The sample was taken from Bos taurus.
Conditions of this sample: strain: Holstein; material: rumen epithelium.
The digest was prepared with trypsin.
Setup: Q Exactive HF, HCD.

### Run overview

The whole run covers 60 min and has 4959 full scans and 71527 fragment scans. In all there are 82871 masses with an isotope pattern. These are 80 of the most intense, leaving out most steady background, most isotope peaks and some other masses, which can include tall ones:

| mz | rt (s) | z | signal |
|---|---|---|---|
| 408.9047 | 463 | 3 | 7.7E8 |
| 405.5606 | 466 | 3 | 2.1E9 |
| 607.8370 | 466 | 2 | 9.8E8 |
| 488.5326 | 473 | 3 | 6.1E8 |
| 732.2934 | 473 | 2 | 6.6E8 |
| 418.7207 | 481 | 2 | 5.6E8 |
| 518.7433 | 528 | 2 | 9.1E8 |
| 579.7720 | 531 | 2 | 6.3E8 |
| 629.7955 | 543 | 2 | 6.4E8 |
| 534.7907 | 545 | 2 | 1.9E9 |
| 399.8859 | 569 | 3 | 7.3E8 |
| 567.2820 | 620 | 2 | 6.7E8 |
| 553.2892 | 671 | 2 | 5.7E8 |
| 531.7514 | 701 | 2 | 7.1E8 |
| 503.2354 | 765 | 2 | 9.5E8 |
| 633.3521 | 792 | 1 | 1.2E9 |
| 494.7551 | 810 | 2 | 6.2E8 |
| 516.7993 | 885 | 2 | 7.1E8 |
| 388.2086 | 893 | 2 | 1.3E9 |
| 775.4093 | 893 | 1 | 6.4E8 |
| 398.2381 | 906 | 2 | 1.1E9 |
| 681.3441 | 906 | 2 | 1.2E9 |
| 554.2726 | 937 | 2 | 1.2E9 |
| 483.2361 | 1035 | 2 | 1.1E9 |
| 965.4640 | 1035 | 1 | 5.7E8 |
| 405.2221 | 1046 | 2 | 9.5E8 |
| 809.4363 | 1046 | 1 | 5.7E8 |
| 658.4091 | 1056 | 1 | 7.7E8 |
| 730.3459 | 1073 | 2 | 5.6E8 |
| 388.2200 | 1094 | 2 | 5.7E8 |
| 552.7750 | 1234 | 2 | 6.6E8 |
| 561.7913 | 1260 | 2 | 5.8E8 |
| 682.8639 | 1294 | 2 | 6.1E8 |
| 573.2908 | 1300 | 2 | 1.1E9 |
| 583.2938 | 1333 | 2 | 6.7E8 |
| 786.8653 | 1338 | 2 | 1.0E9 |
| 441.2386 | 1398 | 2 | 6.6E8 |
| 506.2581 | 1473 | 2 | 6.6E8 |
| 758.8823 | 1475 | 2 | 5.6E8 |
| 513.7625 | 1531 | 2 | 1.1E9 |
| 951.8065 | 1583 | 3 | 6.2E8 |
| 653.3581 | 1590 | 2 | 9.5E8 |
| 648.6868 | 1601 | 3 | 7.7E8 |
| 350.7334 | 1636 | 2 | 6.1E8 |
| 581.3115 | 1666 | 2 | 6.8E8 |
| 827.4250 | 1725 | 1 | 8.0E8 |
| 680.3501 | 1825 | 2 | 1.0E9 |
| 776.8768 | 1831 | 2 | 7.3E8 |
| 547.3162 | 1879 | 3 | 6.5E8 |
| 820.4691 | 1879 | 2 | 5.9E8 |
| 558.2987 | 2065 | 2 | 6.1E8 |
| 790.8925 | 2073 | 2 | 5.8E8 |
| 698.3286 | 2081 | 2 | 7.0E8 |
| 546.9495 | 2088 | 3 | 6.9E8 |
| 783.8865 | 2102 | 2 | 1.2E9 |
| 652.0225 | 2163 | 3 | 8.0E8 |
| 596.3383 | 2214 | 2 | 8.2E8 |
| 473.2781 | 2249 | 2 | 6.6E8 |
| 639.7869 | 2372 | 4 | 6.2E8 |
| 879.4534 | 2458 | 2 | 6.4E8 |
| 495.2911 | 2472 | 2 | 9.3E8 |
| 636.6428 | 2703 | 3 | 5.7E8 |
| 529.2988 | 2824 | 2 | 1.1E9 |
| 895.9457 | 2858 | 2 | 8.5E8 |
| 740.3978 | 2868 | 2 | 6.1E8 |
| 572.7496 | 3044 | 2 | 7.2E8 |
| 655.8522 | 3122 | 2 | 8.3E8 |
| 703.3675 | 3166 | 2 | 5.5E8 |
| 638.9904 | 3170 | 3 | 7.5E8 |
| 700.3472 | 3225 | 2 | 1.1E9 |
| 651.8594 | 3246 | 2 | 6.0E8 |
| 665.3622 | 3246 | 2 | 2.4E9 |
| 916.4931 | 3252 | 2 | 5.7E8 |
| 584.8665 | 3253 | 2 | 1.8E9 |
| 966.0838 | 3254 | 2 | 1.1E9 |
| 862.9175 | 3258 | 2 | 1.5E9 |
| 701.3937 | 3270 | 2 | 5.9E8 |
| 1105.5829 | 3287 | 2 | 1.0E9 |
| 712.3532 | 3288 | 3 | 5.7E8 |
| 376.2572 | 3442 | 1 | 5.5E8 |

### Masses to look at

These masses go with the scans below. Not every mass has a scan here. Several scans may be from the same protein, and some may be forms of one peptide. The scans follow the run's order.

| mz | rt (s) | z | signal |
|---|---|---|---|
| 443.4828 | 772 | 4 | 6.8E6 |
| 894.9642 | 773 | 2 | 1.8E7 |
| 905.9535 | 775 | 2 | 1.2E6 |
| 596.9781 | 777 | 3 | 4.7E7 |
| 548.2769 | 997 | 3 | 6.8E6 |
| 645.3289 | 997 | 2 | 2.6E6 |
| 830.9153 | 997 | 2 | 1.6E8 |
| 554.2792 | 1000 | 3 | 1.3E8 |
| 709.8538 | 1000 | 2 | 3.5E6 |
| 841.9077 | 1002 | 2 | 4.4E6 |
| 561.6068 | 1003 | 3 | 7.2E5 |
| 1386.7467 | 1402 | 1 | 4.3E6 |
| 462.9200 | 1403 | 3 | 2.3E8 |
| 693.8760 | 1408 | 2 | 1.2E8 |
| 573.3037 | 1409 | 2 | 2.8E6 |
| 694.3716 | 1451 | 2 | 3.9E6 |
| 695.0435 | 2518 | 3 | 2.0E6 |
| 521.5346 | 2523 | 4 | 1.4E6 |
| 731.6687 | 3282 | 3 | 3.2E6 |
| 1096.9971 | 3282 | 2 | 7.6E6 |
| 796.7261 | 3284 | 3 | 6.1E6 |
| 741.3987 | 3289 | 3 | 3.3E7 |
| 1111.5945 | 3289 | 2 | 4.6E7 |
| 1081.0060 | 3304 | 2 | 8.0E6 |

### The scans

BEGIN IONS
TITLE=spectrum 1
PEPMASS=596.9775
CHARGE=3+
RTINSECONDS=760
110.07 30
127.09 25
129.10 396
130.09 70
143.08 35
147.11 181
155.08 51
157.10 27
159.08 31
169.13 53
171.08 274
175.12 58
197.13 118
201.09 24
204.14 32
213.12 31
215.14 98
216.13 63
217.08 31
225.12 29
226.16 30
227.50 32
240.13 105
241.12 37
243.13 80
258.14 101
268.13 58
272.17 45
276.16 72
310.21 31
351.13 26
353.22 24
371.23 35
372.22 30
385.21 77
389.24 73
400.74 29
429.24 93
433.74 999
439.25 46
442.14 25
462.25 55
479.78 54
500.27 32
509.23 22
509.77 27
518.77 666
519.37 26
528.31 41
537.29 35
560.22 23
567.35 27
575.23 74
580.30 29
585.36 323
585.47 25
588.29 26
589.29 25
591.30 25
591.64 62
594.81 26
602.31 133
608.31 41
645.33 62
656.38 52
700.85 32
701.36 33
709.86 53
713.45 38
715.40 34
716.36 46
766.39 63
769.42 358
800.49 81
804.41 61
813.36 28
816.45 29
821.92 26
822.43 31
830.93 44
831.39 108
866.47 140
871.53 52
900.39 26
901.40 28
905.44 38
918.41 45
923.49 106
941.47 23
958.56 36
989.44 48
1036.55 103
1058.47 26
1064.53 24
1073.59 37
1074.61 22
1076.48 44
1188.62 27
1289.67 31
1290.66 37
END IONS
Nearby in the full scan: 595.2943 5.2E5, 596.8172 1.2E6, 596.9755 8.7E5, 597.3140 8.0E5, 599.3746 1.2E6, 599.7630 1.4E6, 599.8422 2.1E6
Peptide call: KELETDDSASKPVLEK (confidence 99%)
From: BPI fold containing family A, member 2C (BSP30C, Q0PH99)
Fragment ions: y1-H2O at 129.10, y1-NH3 at 130.09, y1 at 147.11, b2-H2O at 240.13, b2-NH3 at 241.12, b2 at 258.14, y2 at 276.16, internal-PVL at 310.21, b3-H2O at 353.22, b3 at 371.23, y3 at 389.24, y7++ at 400.74, y9++ at 479.78, b4 at 500.27, y10++ at 537.29, y5-H2O at 567.35, y5 at 585.36, prec-NH3+++ at 591.30, y11++ at 594.81, y12++ at 645.33, b13++ at 700.85, b13++ iso1 at 701.36, y13++ at 709.86, y6 at 713.45, b6 at 716.36, y14++ at 766.39, y7 at 800.49, b7-H2O at 813.36, b15++ at 821.92, y15++ at 830.93, b7 at 831.39, y8 at 871.53, b8-H2O at 900.39, b8-H2O iso1 at 901.40, b8 at 918.41, y9 at 958.56, b9 at 989.44, b10-H2O at 1058.47, y10 at 1073.59, b10 at 1076.48, y11 at 1188.62, y12 at 1289.67, y12 iso1 at 1290.66

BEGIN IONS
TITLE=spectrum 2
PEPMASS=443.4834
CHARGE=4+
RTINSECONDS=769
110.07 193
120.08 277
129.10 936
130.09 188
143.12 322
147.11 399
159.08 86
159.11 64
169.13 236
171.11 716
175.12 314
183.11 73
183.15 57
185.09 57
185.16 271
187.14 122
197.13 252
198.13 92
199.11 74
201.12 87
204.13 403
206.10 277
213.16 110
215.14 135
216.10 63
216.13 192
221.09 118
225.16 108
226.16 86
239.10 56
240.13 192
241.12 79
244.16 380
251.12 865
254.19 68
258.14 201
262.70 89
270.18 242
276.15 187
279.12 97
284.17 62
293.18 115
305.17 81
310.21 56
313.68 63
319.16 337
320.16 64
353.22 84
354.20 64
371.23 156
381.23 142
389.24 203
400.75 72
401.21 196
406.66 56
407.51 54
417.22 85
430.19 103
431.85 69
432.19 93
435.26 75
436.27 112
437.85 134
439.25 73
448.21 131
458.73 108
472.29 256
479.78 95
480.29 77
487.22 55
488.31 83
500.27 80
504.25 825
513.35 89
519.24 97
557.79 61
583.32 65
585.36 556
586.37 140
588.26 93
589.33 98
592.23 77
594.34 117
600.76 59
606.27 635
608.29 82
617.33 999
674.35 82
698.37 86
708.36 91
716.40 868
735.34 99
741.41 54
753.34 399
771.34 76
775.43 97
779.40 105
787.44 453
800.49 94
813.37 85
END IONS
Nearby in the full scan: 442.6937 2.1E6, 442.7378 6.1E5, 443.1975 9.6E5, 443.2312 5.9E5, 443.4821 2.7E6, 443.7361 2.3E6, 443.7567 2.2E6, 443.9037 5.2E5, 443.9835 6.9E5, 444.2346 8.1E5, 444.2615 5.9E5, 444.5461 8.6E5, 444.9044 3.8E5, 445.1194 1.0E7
Peptide call: KELET(-h2o)DDSASKPVLEK (confidence 50%) or KELETDD(-h2o)SASKPVLEK (confidence 20%) or KELETD(-h2o)DSASKPVLEK (confidence 20%)
From: BPI fold containing family A, member 2C (BSP30C, Q0PH99)
Fragment ions, taking the likeliest candidate: y1-H2O at 129.10, y1-NH3 at 130.09, y1 at 147.11, b2-H2O at 240.13, b2-NH3 at 241.12, b2 at 258.14, y2 at 276.15, y5++ at 293.18, b3-H2O at 353.22, b3-NH3 at 354.20, b3 at 371.23, y3 at 389.24, y7++ at 400.75, y8++ at 436.27, y9++ at 479.78, y4 at 488.31, b4 at 500.27, b5 at 583.32, y5 at 585.36, y7 at 800.49, b7 at 813.37

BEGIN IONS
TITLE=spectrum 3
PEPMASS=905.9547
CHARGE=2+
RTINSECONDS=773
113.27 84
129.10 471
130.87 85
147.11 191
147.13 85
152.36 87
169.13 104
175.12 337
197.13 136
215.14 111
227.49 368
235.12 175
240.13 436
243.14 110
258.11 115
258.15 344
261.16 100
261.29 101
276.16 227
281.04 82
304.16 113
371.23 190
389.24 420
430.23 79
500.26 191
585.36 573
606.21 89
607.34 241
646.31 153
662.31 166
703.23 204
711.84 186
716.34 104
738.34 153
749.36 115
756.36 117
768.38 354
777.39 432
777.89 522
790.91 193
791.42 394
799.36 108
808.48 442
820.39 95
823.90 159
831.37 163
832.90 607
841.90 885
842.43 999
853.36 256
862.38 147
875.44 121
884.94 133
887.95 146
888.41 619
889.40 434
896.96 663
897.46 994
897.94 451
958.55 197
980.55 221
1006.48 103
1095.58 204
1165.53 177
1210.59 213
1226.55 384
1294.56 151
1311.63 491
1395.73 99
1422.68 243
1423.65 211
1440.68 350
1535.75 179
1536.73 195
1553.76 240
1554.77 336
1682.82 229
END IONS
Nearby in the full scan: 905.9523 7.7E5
Against scan 1, this peptide measures about 21.98 Da heavier. The peaks in common include that scan's b3, b4, b6, y1, y2, y3, y5 and y9. Shifted by that mass, divided by the ion's charge: that scan's b7 to 853.36, b13++ to 711.84, b15++ to 832.90, y10 to 1095.58, y11 to 1210.59.
Peptide call: KELETDDSASKPVLEK and a sodium ion in place of a proton (+21.982 Da), position not fixed by the fragments (confidence 90%)
From: BPI fold containing family A, member 2C (BSP30C, Q0PH99)
Fragment ions: y1-H2O at 129.10, y1 at 147.11, internal-PV-CO at 169.13, internal-PV at 197.13, b2-H2O at 240.13, b2 at 258.15, y2 at 276.16, b3 at 371.23, y3 at 389.24, b4 at 500.26, y5 at 585.36, b12++ at 662.31, b13++ at 711.84, b6 at 716.34, b14++ at 768.38, y14++ at 777.39, b15-H2O++ at 823.90, b15++ at 832.90, y15++ at 841.90, b7 at 853.36, prec-H2O++ at 896.96, prec-NH3++ at 897.46, y9 at 958.55, y10 at 1095.58, y11 at 1210.59, b11 at 1226.55, y12 at 1311.63, b13 at 1422.68, y13-NH3 at 1423.65, y13 at 1440.68, b14 at 1535.75, y14-NH3 at 1536.73, y14 at 1553.76, y14 iso1 at 1554.77, y15 at 1682.82

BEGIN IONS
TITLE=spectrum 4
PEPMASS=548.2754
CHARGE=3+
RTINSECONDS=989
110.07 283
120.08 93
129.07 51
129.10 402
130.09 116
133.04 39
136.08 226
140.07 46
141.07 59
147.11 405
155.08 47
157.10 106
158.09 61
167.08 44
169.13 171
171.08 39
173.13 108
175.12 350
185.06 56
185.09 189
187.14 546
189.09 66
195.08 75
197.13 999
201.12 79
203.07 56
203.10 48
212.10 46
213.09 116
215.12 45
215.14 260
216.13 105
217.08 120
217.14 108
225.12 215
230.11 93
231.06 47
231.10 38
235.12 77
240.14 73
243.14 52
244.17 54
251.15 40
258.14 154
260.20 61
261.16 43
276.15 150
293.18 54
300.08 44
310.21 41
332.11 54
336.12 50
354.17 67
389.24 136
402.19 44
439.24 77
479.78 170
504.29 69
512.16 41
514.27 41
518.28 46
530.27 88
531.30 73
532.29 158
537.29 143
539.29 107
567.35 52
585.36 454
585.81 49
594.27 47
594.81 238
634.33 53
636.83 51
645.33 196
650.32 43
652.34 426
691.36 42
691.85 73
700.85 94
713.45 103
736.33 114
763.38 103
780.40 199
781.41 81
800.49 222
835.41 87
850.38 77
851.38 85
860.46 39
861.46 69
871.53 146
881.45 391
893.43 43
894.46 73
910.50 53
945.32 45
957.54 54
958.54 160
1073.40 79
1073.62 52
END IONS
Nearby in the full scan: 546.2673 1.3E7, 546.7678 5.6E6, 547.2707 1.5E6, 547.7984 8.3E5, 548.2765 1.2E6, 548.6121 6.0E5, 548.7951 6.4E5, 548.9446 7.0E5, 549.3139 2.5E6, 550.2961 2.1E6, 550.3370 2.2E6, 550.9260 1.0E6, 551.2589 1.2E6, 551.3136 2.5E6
Relative to scan 1, the neutral mass is about 146.11 Da lighter. The peaks in common include scan 1's y6, y7, y8, y9, y9++, y10++, y11++ and y12++. Moved by the same mass: scan 1's b4 to 354.17 (b3 here).
Peptide call: ELE(-h2o)TDDSASKPVLEK (confidence 75%) or ELET(-h2o)DDSASKPVLEK (confidence 10%)
From: BPI fold containing family A, member 2C (BSP30C, Q0PH99)
Fragment ions, taking the likeliest candidate: y1-H2O at 129.10, y1-NH3 at 130.09, y1 at 147.11, a2 at 215.14, b2-H2O at 225.12, b2 at 243.14, y2-H2O at 258.14, y2 at 276.15, y5++ at 293.18, internal-PVL at 310.21, internal-TDD at 332.11, b3 at 354.17, y3 at 389.24, y9++ at 479.78, y10++ at 537.29, y5-H2O at 567.35, y5 at 585.36, y11-H2O++ at 585.81, y11++ at 594.81, y12++ at 645.33, y13-H2O++ at 691.85, y13++ at 700.85, y6 at 713.45, y7 at 800.49, y8 at 871.53, y9 at 958.54

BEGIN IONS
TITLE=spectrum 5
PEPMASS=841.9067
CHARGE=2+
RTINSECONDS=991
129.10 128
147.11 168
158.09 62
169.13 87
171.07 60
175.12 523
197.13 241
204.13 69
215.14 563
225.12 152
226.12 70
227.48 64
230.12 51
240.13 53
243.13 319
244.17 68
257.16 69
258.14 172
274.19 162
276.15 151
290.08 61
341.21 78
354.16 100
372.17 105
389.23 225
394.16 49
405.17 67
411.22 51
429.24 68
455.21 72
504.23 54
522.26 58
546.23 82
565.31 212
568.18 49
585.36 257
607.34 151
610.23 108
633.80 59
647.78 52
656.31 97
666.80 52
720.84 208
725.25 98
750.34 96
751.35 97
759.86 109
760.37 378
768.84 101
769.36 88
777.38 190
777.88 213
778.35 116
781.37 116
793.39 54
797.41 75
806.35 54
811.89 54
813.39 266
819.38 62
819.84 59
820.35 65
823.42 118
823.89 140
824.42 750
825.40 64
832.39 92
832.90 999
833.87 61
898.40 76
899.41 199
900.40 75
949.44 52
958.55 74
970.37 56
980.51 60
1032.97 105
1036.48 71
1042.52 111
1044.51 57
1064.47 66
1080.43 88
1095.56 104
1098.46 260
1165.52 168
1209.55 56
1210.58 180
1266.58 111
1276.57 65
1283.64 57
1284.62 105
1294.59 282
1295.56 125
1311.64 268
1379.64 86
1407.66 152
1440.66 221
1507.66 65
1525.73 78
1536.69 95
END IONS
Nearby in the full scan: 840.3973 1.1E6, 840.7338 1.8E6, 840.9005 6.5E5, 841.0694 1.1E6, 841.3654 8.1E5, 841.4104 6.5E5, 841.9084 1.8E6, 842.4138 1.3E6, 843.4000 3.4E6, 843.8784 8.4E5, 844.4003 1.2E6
Compared with scan 3, this peptide measures about 128.10 Da lighter. Shared peaks include scan 3's y2, y3, y5, y9, y11, y12, y13 and y14++. Shifted by that mass: that scan's b3 to 243.13 (b2 here), b4 to 372.17 (b3 here), b7 to 725.25 (b6 here), b11 to 1098.46 (b10 here), b13 to 1294.59 (b12 here).
Peptide call: ELETDDSASKPVLEK plus a sodium ion in place of a proton (+21.982 Da), site not determined (confidence 90%)
From: BPI fold containing family A, member 2C (BSP30C, Q0PH99)
Fragment ions: y1-H2O at 129.10, y1 at 147.11, internal-PV-CO at 169.13, internal-PV at 197.13, a2 at 215.14, b2-H2O at 225.12, b2 at 243.13, y2-H2O at 258.14, y2 at 276.15, b3-H2O at 354.16, b3 at 372.17, y3 at 389.23, b4-H2O at 455.21, y5 at 585.36, b5 at 610.23, b12++ at 647.78, y12++ at 656.31, y13++ at 720.84, b6 at 725.25, b14-H2O++ at 759.86, b14++ at 768.84, y14++ at 777.38, prec-H2O++ at 832.90, y9 at 958.55, b9 at 970.37, b10-H2O at 1080.43, b10 at 1098.46, y11 at 1210.58, a12 at 1266.58, b12-H2O at 1276.57, b12 at 1294.59, y12 at 1311.64, b13 at 1407.66, y13 at 1440.66, b14 at 1536.69

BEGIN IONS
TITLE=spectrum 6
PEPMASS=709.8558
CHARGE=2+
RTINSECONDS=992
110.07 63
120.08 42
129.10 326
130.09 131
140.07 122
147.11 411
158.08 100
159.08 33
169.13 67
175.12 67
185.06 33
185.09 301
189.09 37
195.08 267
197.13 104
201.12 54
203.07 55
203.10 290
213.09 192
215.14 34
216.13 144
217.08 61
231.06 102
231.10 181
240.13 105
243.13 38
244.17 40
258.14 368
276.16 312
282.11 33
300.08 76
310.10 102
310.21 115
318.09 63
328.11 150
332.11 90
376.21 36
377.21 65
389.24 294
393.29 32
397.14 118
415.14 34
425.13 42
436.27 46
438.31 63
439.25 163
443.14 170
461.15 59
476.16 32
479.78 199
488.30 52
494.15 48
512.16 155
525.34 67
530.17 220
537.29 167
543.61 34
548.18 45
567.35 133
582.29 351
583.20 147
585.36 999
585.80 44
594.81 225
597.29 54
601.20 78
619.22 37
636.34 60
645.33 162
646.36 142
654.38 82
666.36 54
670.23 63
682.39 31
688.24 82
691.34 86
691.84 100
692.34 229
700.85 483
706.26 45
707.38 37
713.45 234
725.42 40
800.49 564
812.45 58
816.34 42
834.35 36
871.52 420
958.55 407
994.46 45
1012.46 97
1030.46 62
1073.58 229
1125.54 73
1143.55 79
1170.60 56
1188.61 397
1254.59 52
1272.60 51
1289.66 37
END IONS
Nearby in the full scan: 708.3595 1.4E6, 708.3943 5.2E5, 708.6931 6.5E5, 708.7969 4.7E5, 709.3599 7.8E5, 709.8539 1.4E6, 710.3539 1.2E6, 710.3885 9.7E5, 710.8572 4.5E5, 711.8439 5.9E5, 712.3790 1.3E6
Against scan 1, this peptide measures about 370.21 Da lighter. Recurring here: that scan's y9, y9++, y10, y10++, y11, y11++, y12 and y12++. Shifted by that mass: that scan's b9 to 619.22 (b6 here), b10 to 706.26 (b7 here).
Peptide call: ETDDSASKPVLEK (confidence 99%)
From: BPI fold containing family A, member 2C (BSP30C, Q0PH99)
Fragment ions: y1-H2O at 129.10, y1-NH3 at 130.09, y1 at 147.11, internal-SA at 159.08, internal-PV-CO at 169.13, internal-DS-H2O at 185.06, internal-TD-CO at 189.09, internal-PV at 197.13, internal-DS at 203.07, a2 at 203.10, b2-H2O at 213.09, internal-LE-CO at 215.14, internal-SK at 216.13, internal-TD at 217.08, internal-DD at 231.06, b2 at 231.10, internal-LE at 243.13, y2-H2O at 258.14, y2 at 276.16, internal-DDS-H2O at 300.08, internal-PVL at 310.21, internal-DDS at 318.09, b3-H2O at 328.11, internal-TDD at 332.11, y3 at 389.24, y8++ at 436.27, internal-KPVL at 438.31, internal-PVLE at 439.25, b4-H2O at 443.14, b4 at 461.15, y9++ at 479.78, y4 at 488.30, b5-H2O at 530.17, y10++ at 537.29, b5 at 548.18, y5-H2O at 567.35, y5 at 585.36, y11-H2O++ at 585.80, y11++ at 594.81, b6-H2O at 601.20, b6 at 619.22, y12++ at 645.33, b7-H2O at 688.24, prec-H2O++ at 700.85, b7 at 706.26, y6 at 713.45, y7 at 800.49, b8-H2O at 816.34, b8 at 834.35, y8 at 871.52, y9 at 958.55, b10-H2O at 1012.46, b10 at 1030.46, y10 at 1073.58, b11-H2O at 1125.54, b11 at 1143.55, y11-H2O at 1170.60, y11 at 1188.61, b12-H2O at 1254.59, b12 at 1272.60, y12 at 1289.66

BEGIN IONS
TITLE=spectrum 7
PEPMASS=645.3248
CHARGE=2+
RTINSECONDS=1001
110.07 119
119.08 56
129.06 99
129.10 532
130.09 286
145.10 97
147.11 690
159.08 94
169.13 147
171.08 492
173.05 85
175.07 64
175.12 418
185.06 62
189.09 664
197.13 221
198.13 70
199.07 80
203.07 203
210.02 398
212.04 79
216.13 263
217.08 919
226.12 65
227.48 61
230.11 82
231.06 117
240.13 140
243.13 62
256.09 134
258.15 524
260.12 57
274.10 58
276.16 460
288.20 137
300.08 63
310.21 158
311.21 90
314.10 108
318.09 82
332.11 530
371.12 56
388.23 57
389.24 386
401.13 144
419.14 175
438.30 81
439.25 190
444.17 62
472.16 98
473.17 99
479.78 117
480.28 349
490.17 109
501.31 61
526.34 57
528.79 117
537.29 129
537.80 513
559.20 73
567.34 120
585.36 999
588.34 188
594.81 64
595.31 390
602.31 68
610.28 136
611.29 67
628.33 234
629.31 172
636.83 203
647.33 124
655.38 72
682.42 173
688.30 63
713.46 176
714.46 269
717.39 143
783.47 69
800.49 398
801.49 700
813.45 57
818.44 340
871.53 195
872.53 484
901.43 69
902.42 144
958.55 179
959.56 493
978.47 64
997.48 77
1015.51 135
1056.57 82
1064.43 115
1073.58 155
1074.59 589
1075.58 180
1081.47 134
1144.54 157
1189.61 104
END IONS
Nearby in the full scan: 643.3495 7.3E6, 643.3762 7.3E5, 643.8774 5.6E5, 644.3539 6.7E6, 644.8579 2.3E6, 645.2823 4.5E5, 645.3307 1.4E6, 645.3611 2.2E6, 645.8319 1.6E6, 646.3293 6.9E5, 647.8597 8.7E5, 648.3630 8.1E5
Relative to scan 6, this peptide measures about 129.06 Da lighter. Recurring here: scan 6's y6, y7, y8, y9, y9++, y10, y10++ and y11++.
Peptide call: TDDSASKPVLEK (confidence 90%)
From: BPI fold containing family A, member 2C (BSP30C, Q0PH99)
Fragment ions: y1-H2O at 129.10, y1-NH3 at 130.09, y1 at 147.11, internal-SA at 159.08, internal-PV-CO at 169.13, internal-DS-CO at 175.07, internal-DS-H2O at 185.06, a2 at 189.09, internal-PV at 197.13, b2-H2O at 199.07, internal-DS at 203.07, internal-SK at 216.13, b2 at 217.08, internal-DD at 231.06, internal-LE at 243.13, internal-DSA-H2O at 256.09, y2-H2O at 258.15, internal-DSA at 274.10, y2 at 276.16, internal-DDS-H2O at 300.08, internal-PVL at 310.21, b3-H2O at 314.10, internal-DDS at 318.09, b3 at 332.11, y3 at 389.24, b4-H2O at 401.13, b4 at 419.14, b5-H2O at 472.16, y9++ at 479.78, b5 at 490.17, y10++ at 537.29, b6-H2O at 559.20, y5-H2O at 567.34, y5 at 585.36, y11++ at 594.81, y6 at 713.46, y7 at 800.49, y8 at 871.53, b9 at 901.43, y9 at 958.55, b10-NH3 at 997.48, y10 at 1073.58

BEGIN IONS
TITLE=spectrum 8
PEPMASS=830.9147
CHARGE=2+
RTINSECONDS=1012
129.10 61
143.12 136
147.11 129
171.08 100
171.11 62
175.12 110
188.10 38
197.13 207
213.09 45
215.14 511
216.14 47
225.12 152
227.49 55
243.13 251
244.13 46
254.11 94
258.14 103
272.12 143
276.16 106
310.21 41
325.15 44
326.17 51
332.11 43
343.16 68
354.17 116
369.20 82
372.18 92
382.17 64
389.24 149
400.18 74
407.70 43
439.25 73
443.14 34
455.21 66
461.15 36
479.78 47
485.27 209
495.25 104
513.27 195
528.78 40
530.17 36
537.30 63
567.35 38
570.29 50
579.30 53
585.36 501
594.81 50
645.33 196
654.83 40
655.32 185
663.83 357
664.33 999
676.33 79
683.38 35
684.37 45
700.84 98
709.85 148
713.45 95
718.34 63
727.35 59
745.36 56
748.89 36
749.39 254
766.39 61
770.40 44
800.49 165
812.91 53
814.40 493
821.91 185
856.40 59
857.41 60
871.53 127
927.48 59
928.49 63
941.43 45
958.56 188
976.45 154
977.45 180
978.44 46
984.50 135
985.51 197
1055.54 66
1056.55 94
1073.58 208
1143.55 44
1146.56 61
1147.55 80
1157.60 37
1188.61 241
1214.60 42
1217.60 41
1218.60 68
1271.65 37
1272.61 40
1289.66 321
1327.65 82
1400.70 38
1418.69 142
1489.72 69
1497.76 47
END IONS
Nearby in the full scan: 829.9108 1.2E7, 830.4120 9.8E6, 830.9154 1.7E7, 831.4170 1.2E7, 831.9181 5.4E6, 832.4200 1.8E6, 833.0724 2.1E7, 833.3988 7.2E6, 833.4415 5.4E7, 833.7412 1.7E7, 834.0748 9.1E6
Compared with scan 5, this peptide measures about 21.98 Da lighter. The peaks in common include that scan's b2, b3, y1, y2, y3, y5 and y9. Moved by the same mass, divided by the ion's charge: that scan's b12 to 1272.61, y11 to 1188.61, y12 to 1289.66, y12++ to 645.33, y13 to 1418.69.
Peptide call: ELETDDSASKPVLEK (confidence 99%)
From: BPI fold containing family A, member 2C (BSP30C, Q0PH99)
Fragment ions: y1-H2O at 129.10, y1 at 147.11, internal-PV at 197.13, a2 at 215.14, b2-H2O at 225.12, b2 at 243.13, y2-H2O at 258.14, y2 at 276.16, internal-PVL at 310.21, internal-TDD at 332.11, b3-H2O at 354.17, b3 at 372.18, y3 at 389.24, internal-PVLE at 439.25, b4-H2O at 455.21, internal-ETDD at 461.15, y9++ at 479.78, y10-NH3++ at 528.78, y10++ at 537.30, y5-H2O at 567.35, y5 at 585.36, y11++ at 594.81, y12++ at 645.33, y13-H2O++ at 700.84, y13++ at 709.85, y6 at 713.45, y14++ at 766.39, y7 at 800.49, prec-H2O++ at 821.91, y8 at 871.53, y9 at 958.56, y10-NH3 at 1056.55, y10 at 1073.58, y11 at 1188.61, y12-H2O at 1271.65, b12 at 1272.61, y12 at 1289.66, y13-H2O at 1400.70, y13 at 1418.69

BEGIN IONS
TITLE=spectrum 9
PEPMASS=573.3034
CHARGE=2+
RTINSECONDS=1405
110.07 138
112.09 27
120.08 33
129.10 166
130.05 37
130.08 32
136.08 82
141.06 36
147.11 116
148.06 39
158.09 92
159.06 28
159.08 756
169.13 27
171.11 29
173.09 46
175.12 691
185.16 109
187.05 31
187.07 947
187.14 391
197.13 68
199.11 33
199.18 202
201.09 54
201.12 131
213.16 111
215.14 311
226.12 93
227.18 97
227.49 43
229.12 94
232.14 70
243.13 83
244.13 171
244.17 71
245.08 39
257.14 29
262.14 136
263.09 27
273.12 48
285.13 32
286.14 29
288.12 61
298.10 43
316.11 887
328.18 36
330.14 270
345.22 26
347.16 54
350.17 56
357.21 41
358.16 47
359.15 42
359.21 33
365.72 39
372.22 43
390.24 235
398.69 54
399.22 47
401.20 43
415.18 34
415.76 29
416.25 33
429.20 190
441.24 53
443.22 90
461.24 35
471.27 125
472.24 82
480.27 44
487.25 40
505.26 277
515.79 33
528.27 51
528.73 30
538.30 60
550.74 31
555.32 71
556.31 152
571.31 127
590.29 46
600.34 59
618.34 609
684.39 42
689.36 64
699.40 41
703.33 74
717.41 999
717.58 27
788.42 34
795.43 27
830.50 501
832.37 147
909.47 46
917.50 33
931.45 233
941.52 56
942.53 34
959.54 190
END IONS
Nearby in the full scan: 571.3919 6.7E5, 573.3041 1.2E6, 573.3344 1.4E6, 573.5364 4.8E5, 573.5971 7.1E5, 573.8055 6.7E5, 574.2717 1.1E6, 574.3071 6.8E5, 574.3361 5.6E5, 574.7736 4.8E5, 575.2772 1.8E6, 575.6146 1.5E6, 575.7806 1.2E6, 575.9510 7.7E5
Peptide call: DAEIVLDKDK (confidence 99%)
From: BPI fold containing family A, member 2C (BSP30C, Q0PH99)
Fragment ions: y1-H2O at 129.10, y1-NH3 at 130.08, y1 at 147.11, a2 at 159.08, internal-AE-CO at 173.09, internal-IV-CO at 185.16, b2 at 187.07, internal-AE at 201.09, internal-LD-CO at 201.12, internal-IV at 213.16, internal-EI-CO at 215.14, internal-LD at 229.12, internal-EI at 243.13, y2-H2O at 244.13, y2 at 262.14, a3 at 288.12, b3-H2O at 298.10, b3 at 316.11, internal-DKD at 359.15, y6++ at 359.21, y3-H2O at 372.22, y3 at 390.24, a4 at 401.20, y7++ at 415.76, b4 at 429.20, y8-H2O++ at 471.27, internal-LDKD at 472.24, y8++ at 480.27, y4-H2O at 487.25, y4 at 505.26, y9++ at 515.79, b5 at 528.27, y5-H2O at 600.34, y5 at 618.34, y6-H2O at 699.40, y6 at 717.41, y7 at 830.50, y8 at 959.54

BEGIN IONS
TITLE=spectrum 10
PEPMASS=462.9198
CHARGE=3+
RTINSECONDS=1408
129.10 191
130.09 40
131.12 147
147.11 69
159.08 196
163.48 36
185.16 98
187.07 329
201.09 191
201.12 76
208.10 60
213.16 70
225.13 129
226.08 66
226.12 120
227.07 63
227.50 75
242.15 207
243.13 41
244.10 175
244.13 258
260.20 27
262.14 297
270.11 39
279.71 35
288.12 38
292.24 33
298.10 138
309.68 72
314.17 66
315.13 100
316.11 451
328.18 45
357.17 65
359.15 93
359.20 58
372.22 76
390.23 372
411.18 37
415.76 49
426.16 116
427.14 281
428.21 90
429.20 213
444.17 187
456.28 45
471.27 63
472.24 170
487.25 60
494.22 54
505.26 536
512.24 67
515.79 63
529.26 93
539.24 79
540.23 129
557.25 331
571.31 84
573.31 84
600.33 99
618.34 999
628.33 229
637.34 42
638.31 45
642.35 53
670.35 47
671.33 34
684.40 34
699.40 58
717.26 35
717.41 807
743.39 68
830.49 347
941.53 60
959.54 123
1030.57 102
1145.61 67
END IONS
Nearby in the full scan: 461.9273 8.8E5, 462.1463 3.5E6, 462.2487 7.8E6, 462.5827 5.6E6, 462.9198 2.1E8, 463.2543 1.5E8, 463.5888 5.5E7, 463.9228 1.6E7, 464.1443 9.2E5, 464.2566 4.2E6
Relative to scan 9, this peptide measures about 241.15 Da heavier. Recurring here: scan 9's y4, y5, y6, y6++, y7, y7++, y8 and y9++. Shifted by that mass: that scan's b2 to 428.21 (b4 here), b3 to 557.25 (b5 here), b4 to 670.35 (b6 here).
Peptide call: IQDAEIVLDKDK (confidence 99%)
From: BPI fold containing family A, member 2C (BSP30C, Q0PH99)
Fragment ions: y1-H2O at 129.10, y1-NH3 at 130.09, y1 at 147.11, internal-DA-CO at 159.08, internal-IV-CO at 185.16, internal-DA at 187.07, internal-AE at 201.09, internal-IV at 213.16, b2-NH3 at 225.13, b2 at 242.15, internal-EI at 243.13, y2-H2O at 244.13, y2 at 262.14, internal-DAE-H2O at 298.10, y5++ at 309.68, internal-QDA at 315.13, internal-DAE at 316.11, internal-VLD at 328.18, b3 at 357.17, internal-DKD at 359.15, y6++ at 359.20, y3-H2O at 372.22, y3 at 390.23, b4-NH3 at 411.18, y7++ at 415.76, b4 at 428.21, internal-DAEI at 429.20, internal-QDAE at 444.17, internal-VLDK at 456.28, y8-H2O++ at 471.27, y4-H2O at 487.25, y4 at 505.26, y9++ at 515.79, a5 at 529.26, b5-H2O at 539.24, b5-NH3 at 540.23, b5 at 557.25, y10++ at 573.31, y5-H2O at 600.33, y5 at 618.34, y11-H2O++ at 628.33, y11++ at 637.34, a6 at 642.35, b6 at 670.35, y6-H2O at 699.40, y6 at 717.41, y7 at 830.49, y8-H2O at 941.53, y8 at 959.54, y9 at 1030.57, y10 at 1145.61

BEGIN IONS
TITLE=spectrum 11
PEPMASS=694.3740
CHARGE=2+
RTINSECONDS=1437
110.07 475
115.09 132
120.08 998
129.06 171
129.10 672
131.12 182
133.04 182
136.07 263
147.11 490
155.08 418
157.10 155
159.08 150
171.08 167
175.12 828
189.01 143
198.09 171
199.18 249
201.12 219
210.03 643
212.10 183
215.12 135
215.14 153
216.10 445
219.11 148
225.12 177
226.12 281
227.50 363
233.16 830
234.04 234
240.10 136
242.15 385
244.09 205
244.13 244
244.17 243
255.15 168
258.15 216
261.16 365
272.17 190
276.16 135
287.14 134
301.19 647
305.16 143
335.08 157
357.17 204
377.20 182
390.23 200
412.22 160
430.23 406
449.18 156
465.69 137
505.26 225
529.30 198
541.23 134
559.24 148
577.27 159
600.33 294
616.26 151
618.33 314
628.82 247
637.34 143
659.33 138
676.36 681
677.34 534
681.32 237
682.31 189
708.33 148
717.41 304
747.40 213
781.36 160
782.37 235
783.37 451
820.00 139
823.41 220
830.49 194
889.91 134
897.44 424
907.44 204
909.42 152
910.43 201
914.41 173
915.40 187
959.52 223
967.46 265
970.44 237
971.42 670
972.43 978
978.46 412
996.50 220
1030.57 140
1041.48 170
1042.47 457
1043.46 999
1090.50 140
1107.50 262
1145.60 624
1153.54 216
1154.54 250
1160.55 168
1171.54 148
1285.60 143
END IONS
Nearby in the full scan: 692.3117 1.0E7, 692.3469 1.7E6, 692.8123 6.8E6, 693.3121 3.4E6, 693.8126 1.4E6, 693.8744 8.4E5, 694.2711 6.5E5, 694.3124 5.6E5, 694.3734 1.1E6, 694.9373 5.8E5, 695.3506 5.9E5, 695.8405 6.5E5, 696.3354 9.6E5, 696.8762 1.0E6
Peptide call: IQDAEIVLDKDK picked at isotope +1 (confidence 99%)
From: BPI fold containing family A, member 2C (BSP30C, Q0PH99)
Fragment ions: y1-H2O at 129.10, y1 at 147.11, b2-NH3 at 225.12, b2 at 242.15, y2-H2O at 244.13, b3 at 357.17, y3 at 390.23, y4 at 505.26, y5-H2O at 600.33, y5 at 618.33, y11-NH3++ at 628.82, y11++ at 637.34, y6 at 717.41, y7 at 830.49, y8 at 959.52, y9 at 1030.57, y10 at 1145.60

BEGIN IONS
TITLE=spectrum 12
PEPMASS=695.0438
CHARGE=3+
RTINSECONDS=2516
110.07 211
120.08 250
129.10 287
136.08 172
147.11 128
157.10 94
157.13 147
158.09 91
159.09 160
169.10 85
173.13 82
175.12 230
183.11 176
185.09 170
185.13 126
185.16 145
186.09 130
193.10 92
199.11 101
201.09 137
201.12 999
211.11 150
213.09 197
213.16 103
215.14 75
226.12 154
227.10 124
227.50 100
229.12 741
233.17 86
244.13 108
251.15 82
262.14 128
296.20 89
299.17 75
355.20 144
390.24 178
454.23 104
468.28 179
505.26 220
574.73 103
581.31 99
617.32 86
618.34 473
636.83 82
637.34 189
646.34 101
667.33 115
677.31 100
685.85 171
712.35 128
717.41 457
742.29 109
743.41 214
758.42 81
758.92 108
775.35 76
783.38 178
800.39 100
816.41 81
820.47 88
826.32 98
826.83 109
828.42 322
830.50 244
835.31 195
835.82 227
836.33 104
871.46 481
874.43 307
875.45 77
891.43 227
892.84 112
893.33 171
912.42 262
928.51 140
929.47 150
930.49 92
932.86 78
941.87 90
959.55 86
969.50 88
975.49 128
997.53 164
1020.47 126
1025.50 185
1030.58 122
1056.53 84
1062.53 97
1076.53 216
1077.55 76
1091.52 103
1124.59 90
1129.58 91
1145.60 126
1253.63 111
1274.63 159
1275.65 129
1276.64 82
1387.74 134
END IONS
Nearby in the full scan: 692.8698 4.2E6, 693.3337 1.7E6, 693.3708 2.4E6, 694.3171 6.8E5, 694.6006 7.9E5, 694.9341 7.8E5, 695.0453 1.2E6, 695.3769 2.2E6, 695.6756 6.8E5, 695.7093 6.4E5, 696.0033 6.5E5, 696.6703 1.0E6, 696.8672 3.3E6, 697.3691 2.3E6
Relative to scan 10, this peptide measures about 696.37 Da heavier. Recurring here: that scan's y3, y4, y5, y6, y7, y8, y9 and y10. Shifted by that mass: that scan's b4 to 1124.59 (b10 here), b5 to 1253.63 (b11 here).
Peptide call: EVLPEKIQ(deam)DAEIVLDKDK (confidence 95%)
From: BPI fold containing family A, member 2C (BSP30C, Q0PH99)
Fragment ions: y1-H2O at 129.10, y1 at 147.11, a2 at 201.12, b2-H2O at 211.11, b2 at 229.12, y2-H2O at 244.13, y2 at 262.14, internal-PEK at 355.20, y3 at 390.24, internal-LPEK at 468.28, y4 at 505.26, y15+++ at 581.31, y5 at 618.34, y12-NH3++ at 685.85, internal-PEKIQ(deam)D at 712.35, y6 at 717.41, y13++ at 758.42, y13++ iso1 at 758.92, y7 at 830.50, y15++ at 871.46, y8 at 959.55, y9 at 1030.58, b10 at 1124.59, y10 at 1145.60, b11 at 1253.63, y11 at 1274.63, y12 at 1387.74

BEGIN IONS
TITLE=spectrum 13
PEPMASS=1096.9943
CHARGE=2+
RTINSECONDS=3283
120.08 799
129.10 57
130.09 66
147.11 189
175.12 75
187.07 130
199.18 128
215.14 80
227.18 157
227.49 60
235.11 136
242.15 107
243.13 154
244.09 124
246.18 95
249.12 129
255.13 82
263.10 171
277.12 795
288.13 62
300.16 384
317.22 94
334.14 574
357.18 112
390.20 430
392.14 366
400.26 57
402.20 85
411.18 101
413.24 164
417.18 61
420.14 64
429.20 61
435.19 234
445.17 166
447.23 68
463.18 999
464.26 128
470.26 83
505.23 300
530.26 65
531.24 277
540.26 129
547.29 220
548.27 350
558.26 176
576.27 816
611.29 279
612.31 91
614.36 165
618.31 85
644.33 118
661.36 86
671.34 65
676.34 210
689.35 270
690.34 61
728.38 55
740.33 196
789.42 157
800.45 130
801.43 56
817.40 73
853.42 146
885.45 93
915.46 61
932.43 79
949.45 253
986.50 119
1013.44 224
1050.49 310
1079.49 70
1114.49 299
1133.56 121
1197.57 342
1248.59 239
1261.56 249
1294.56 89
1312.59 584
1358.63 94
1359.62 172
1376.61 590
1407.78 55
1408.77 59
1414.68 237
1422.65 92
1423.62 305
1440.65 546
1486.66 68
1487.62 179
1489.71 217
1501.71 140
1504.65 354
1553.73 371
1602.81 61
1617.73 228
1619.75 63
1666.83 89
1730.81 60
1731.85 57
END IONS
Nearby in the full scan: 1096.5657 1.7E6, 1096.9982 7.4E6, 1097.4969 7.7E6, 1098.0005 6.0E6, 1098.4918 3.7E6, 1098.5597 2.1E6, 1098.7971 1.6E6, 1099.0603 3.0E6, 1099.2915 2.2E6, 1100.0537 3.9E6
Peptide call: ADFELLQDFTC(cam)LEM(ox)M(ox)AVK (confidence 99%)
From: BPI fold containing family A, member 2C (BSP30C, Q0PH99)
Fragment ions: immonium F at 120.08, y1-H2O at 129.10, y1-NH3 at 130.09, y1 at 147.11, b2 at 187.07, y2 at 246.18, y3 at 317.22, b3 at 334.14, internal-LQD at 357.18, internal-FEL at 390.20, internal-DFE at 392.14, y4-CH4SO at 400.26, a4 at 435.19, b4-H2O at 445.17, y4-NH3 at 447.23, b4 at 463.18, y4 at 464.26, internal-LLQD at 470.26, internal-DFEL at 505.23, y5-CH4SO at 547.29, a5 at 548.27, b5-H2O at 558.26, b5 at 576.27, y5 at 611.29, a6 at 661.36, b6-H2O at 671.34, y6-CH4SO at 676.34, b6 at 689.35, y6 at 740.33, a7 at 789.42, b7 at 817.40, y7 at 853.42, b8 at 932.43, y8-CH4SO at 949.45, y8 at 1013.44, y9-CH4SO at 1050.49, b9 at 1079.49, y9 at 1114.49, y10-CH4SO at 1197.57, y10 at 1261.56, y11-CH4SO at 1312.59, y11 at 1376.61, y12-CH4SO at 1440.65, y12-H2O at 1486.66, y12-NH3 at 1487.62, y12 at 1504.65, y13-CH4SO at 1553.73, y13 at 1617.73, y14 at 1730.81

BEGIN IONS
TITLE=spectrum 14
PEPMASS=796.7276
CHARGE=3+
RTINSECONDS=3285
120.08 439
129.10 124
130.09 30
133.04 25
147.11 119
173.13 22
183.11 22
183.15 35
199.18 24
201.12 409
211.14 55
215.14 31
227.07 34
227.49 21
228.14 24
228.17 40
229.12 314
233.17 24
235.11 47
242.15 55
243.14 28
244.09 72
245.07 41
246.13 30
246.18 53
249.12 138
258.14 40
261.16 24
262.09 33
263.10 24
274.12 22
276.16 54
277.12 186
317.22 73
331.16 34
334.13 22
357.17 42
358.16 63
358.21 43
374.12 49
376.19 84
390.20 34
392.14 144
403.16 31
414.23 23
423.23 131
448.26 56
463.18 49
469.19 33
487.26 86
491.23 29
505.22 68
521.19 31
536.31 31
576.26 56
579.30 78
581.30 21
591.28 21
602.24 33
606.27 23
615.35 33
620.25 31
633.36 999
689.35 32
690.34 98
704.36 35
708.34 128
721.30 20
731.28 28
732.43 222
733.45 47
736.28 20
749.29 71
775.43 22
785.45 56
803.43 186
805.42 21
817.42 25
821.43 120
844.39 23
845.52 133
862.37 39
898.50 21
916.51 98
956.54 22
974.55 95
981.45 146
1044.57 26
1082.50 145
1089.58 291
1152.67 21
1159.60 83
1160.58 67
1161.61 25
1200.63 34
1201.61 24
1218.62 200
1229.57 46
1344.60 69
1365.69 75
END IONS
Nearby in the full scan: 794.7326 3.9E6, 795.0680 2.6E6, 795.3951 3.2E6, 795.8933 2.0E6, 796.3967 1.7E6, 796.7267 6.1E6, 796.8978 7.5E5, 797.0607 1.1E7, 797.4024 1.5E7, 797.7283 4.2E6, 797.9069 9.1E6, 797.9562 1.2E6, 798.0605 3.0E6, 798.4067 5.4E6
Relative to scan 13, the neutral mass is about 195.19 Da heavier. The peaks in common include scan 13's y1, y2 and y3.
Peptide call: VKADFELLQDFTC(cam)LEMMAVK (confidence 99%)
From: BPI fold containing family A, member 2C (BSP30C, Q0PH99)
Fragment ions: immonium F at 120.08, y1-H2O at 129.10, y1-NH3 at 130.09, immonium C(cam) at 133.04, y1 at 147.11, b2-NH3 at 211.14, b2 at 228.17, y2 at 246.18, y3 at 317.22, internal-MMA at 334.13, internal-LQD at 357.17, internal-FEL at 390.20, internal-DFE at 392.14, internal-C(cam)LE at 403.16, b4 at 414.23, y4 at 448.26, y8++ at 491.23, internal-DFEL at 505.22, y5 at 579.30, b6 at 690.34, b12++ at 704.36, y6 at 708.34, b7 at 803.43, y7 at 821.43, b8-H2O at 898.50, b8 at 916.51, y8 at 981.45, b9 at 1044.57, y9 at 1082.50, b10 at 1159.60, y10 at 1229.57, y11 at 1344.60

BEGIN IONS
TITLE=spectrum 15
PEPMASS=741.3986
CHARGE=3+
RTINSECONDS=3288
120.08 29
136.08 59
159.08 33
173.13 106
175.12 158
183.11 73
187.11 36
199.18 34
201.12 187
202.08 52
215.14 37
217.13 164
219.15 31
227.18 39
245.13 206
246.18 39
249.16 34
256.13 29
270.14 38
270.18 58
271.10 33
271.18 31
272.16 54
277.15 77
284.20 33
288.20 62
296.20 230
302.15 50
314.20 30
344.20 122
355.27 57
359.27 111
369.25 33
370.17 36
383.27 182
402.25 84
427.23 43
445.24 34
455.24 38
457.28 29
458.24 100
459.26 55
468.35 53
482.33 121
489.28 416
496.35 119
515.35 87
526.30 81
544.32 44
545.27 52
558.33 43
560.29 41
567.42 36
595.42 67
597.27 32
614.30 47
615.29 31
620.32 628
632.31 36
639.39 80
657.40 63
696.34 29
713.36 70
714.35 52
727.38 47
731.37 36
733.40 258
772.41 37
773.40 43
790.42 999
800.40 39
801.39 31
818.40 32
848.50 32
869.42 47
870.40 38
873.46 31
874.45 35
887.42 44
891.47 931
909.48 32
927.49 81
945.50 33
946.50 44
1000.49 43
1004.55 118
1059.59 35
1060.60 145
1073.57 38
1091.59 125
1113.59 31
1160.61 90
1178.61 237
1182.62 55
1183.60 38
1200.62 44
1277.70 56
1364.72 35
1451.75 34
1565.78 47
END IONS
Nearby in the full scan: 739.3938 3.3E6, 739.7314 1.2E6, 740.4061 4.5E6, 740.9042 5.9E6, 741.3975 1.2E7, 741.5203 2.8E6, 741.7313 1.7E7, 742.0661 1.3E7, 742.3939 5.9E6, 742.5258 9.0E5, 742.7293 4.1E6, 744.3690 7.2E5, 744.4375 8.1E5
Peptide call: ISLPFVNSSVSSLTGLMSNIR (confidence 99%)
From: BPI fold containing family A, member 2C (BSP30C, Q0PH99)
Fragment ions: immonium F at 120.08, internal-TG at 159.08, a2 at 173.13, y1 at 175.12, b2-H2O at 183.11, internal-SV at 187.11, b2 at 201.12, internal-NS at 202.08, internal-LT at 215.14, internal-PF-CO at 217.13, internal-PF at 245.13, y2-NH3 at 271.18, internal-LTG at 272.16, y2 at 288.20, b3-H2O at 296.20, y5-NH3++ at 302.15, b3 at 314.20, internal-PFV at 344.20, y3 at 402.25, internal-SLPF at 445.24, internal-LPFV at 457.28, internal-PFVN at 458.24, y4 at 489.28, internal-PFVNS at 545.27, b5 at 558.33, y5 at 620.32, internal-PFVNSS at 632.31, b6-H2O at 639.39, b6 at 657.40, y6 at 733.40, y7-H2O at 772.41, y7-NH3 at 773.40, y7 at 790.42, y8-H2O at 873.46, y8-NH3 at 874.45, y8 at 891.47, b9-H2O at 927.49, b9 at 945.50, y9 at 1004.55, y10-H2O at 1073.57, y10 at 1091.59, b11-H2O at 1113.59, y11-H2O at 1160.61, y11 at 1178.61, b12-H2O at 1200.62, y12 at 1277.70, y13 at 1364.72, y14 at 1451.75, y15 at 1565.78

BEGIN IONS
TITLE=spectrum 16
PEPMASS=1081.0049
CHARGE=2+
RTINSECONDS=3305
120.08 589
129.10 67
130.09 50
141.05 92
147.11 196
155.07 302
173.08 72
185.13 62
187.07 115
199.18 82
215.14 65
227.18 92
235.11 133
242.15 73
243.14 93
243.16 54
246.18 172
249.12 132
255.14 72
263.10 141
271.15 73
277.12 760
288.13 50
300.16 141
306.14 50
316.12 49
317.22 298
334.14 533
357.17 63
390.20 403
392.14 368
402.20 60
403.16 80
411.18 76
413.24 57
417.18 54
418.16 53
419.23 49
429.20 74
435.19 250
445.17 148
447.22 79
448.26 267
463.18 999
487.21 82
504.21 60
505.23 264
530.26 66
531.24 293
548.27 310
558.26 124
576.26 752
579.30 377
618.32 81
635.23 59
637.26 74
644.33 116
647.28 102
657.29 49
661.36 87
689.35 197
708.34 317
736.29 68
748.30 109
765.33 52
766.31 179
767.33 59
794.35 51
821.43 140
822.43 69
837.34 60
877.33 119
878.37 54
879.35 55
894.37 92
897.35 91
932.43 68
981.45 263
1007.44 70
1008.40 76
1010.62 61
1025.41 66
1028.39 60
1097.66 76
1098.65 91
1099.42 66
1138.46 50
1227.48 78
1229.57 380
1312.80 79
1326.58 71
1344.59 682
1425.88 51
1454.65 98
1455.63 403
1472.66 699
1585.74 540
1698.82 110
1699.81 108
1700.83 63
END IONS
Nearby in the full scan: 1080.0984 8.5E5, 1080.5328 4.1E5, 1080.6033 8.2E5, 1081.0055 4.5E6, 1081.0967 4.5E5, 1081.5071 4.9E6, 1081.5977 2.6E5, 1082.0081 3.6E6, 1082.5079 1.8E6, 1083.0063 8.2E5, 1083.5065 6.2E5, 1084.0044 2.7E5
Compared with scan 13, the neutral mass is about 31.98 Da lighter. Shared peaks include scan 13's b3, b4, b5, b6, b8, y1, y2 and y3. Moved by the same mass: scan 13's y5 to 579.30, y6 to 708.34, y7 to 821.43, y8 to 981.45, y10 to 1229.57.
Peptide call: ADFELLQDFTC(cam)LEMMAVK (confidence 99%)
From: BPI fold containing family A, member 2C (BSP30C, Q0PH99)
Fragment ions: immonium F at 120.08, y1-H2O at 129.10, y1-NH3 at 130.09, y1 at 147.11, b2 at 187.07, internal-LL-CO at 199.18, internal-EL-CO at 215.14, internal-LL at 227.18, internal-DF-CO at 235.11, internal-LQ at 242.15, internal-EL at 243.14, y2 at 246.18, internal-FT at 249.12, internal-DF at 263.10, internal-FE at 277.12, a3 at 306.14, y3 at 317.22, b3 at 334.14, internal-FEL at 390.20, internal-DFE at 392.14, internal-C(cam)LE at 403.16, a4 at 435.19, b4-H2O at 445.17, y4 at 448.26, b4 at 463.18, internal-TC(cam)LE at 504.21, internal-DFEL at 505.23, a5 at 548.27, b5-H2O at 558.26, b5 at 576.26, y5 at 579.30, b6 at 689.35, y6 at 708.34, y7 at 821.43, b8 at 932.43, y8 at 981.45, y10 at 1229.57, y11-H2O at 1326.58, y11 at 1344.59, y12-H2O at 1454.65, y12-NH3 at 1455.63, y12 at 1472.66, y13 at 1585.74, y14 at 1698.82

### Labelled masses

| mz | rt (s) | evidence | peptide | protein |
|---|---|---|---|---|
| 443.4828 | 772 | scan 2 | KELET(-h2o)DDSASKPVLEK (site uncertain) | BSP30C |
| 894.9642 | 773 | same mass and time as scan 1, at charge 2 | KELETDDSASKPVLEK | BSP30C |
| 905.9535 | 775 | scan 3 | KELETDDSASKPVLEK and a sodium ion in place of a proton (+21.982 Da), position not fixed by the fragments | BSP30C |
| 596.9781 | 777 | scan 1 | KELETDDSASKPVLEK | BSP30C |
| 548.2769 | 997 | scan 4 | ELE(-h2o)TDDSASKPVLEK (site uncertain) | BSP30C |
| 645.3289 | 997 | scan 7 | TDDSASKPVLEK | BSP30C |
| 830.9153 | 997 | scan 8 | ELETDDSASKPVLEK | BSP30C |
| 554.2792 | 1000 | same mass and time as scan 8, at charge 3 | ELETDDSASKPVLEK | BSP30C |
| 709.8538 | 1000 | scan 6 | ETDDSASKPVLEK | BSP30C |
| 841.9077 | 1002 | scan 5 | ELETDDSASKPVLEK with a sodium ion in place of a proton (+21.982 Da) (unlocalised) | BSP30C |
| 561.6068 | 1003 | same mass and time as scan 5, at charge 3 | ELETDDSASKPVLEK and a sodium ion in place of a proton (+21.982 Da), position not fixed by the fragments | BSP30C |
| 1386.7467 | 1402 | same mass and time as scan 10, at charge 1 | IQDAEIVLDKDK | BSP30C |
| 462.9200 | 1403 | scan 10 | IQDAEIVLDKDK | BSP30C |
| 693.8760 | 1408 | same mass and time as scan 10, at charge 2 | IQDAEIVLDKDK | BSP30C |
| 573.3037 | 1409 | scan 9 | DAEIVLDKDK | BSP30C |
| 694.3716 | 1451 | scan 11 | IQDAEIVLDKDK picked at isotope +1 | BSP30C |
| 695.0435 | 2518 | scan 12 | EVLPEKIQ(deam)DAEIVLDKDK | BSP30C |
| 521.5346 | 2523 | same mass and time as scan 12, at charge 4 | EVLPEKIQ(deam)DAEIVLDKDK | BSP30C |
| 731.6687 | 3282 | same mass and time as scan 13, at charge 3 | ADFELLQDFTC(cam)LEM(ox)M(ox)AVK | BSP30C |
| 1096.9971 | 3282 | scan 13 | ADFELLQDFTC(cam)LEM(ox)M(ox)AVK | BSP30C |
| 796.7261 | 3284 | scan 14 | VKADFELLQDFTC(cam)LEMMAVK | BSP30C |
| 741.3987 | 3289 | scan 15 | ISLPFVNSSVSSLTGLMSNIR | BSP30C |
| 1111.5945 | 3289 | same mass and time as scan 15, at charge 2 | ISLPFVNSSVSSLTGLMSNIR | BSP30C |
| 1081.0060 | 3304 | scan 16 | ADFELLQDFTC(cam)LEMMAVK | BSP30C |

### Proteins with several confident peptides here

- Scans 1, 2, 3, 4, 5, 6, 7, 8, 9, 10, 11, 12, 13, 14, 15 and 16: 10 peptides of BPI fold containing family A, member 2C (BSP30C, Q0PH99). These scans cover residues 36-89 and 180-200 of its 251 residues.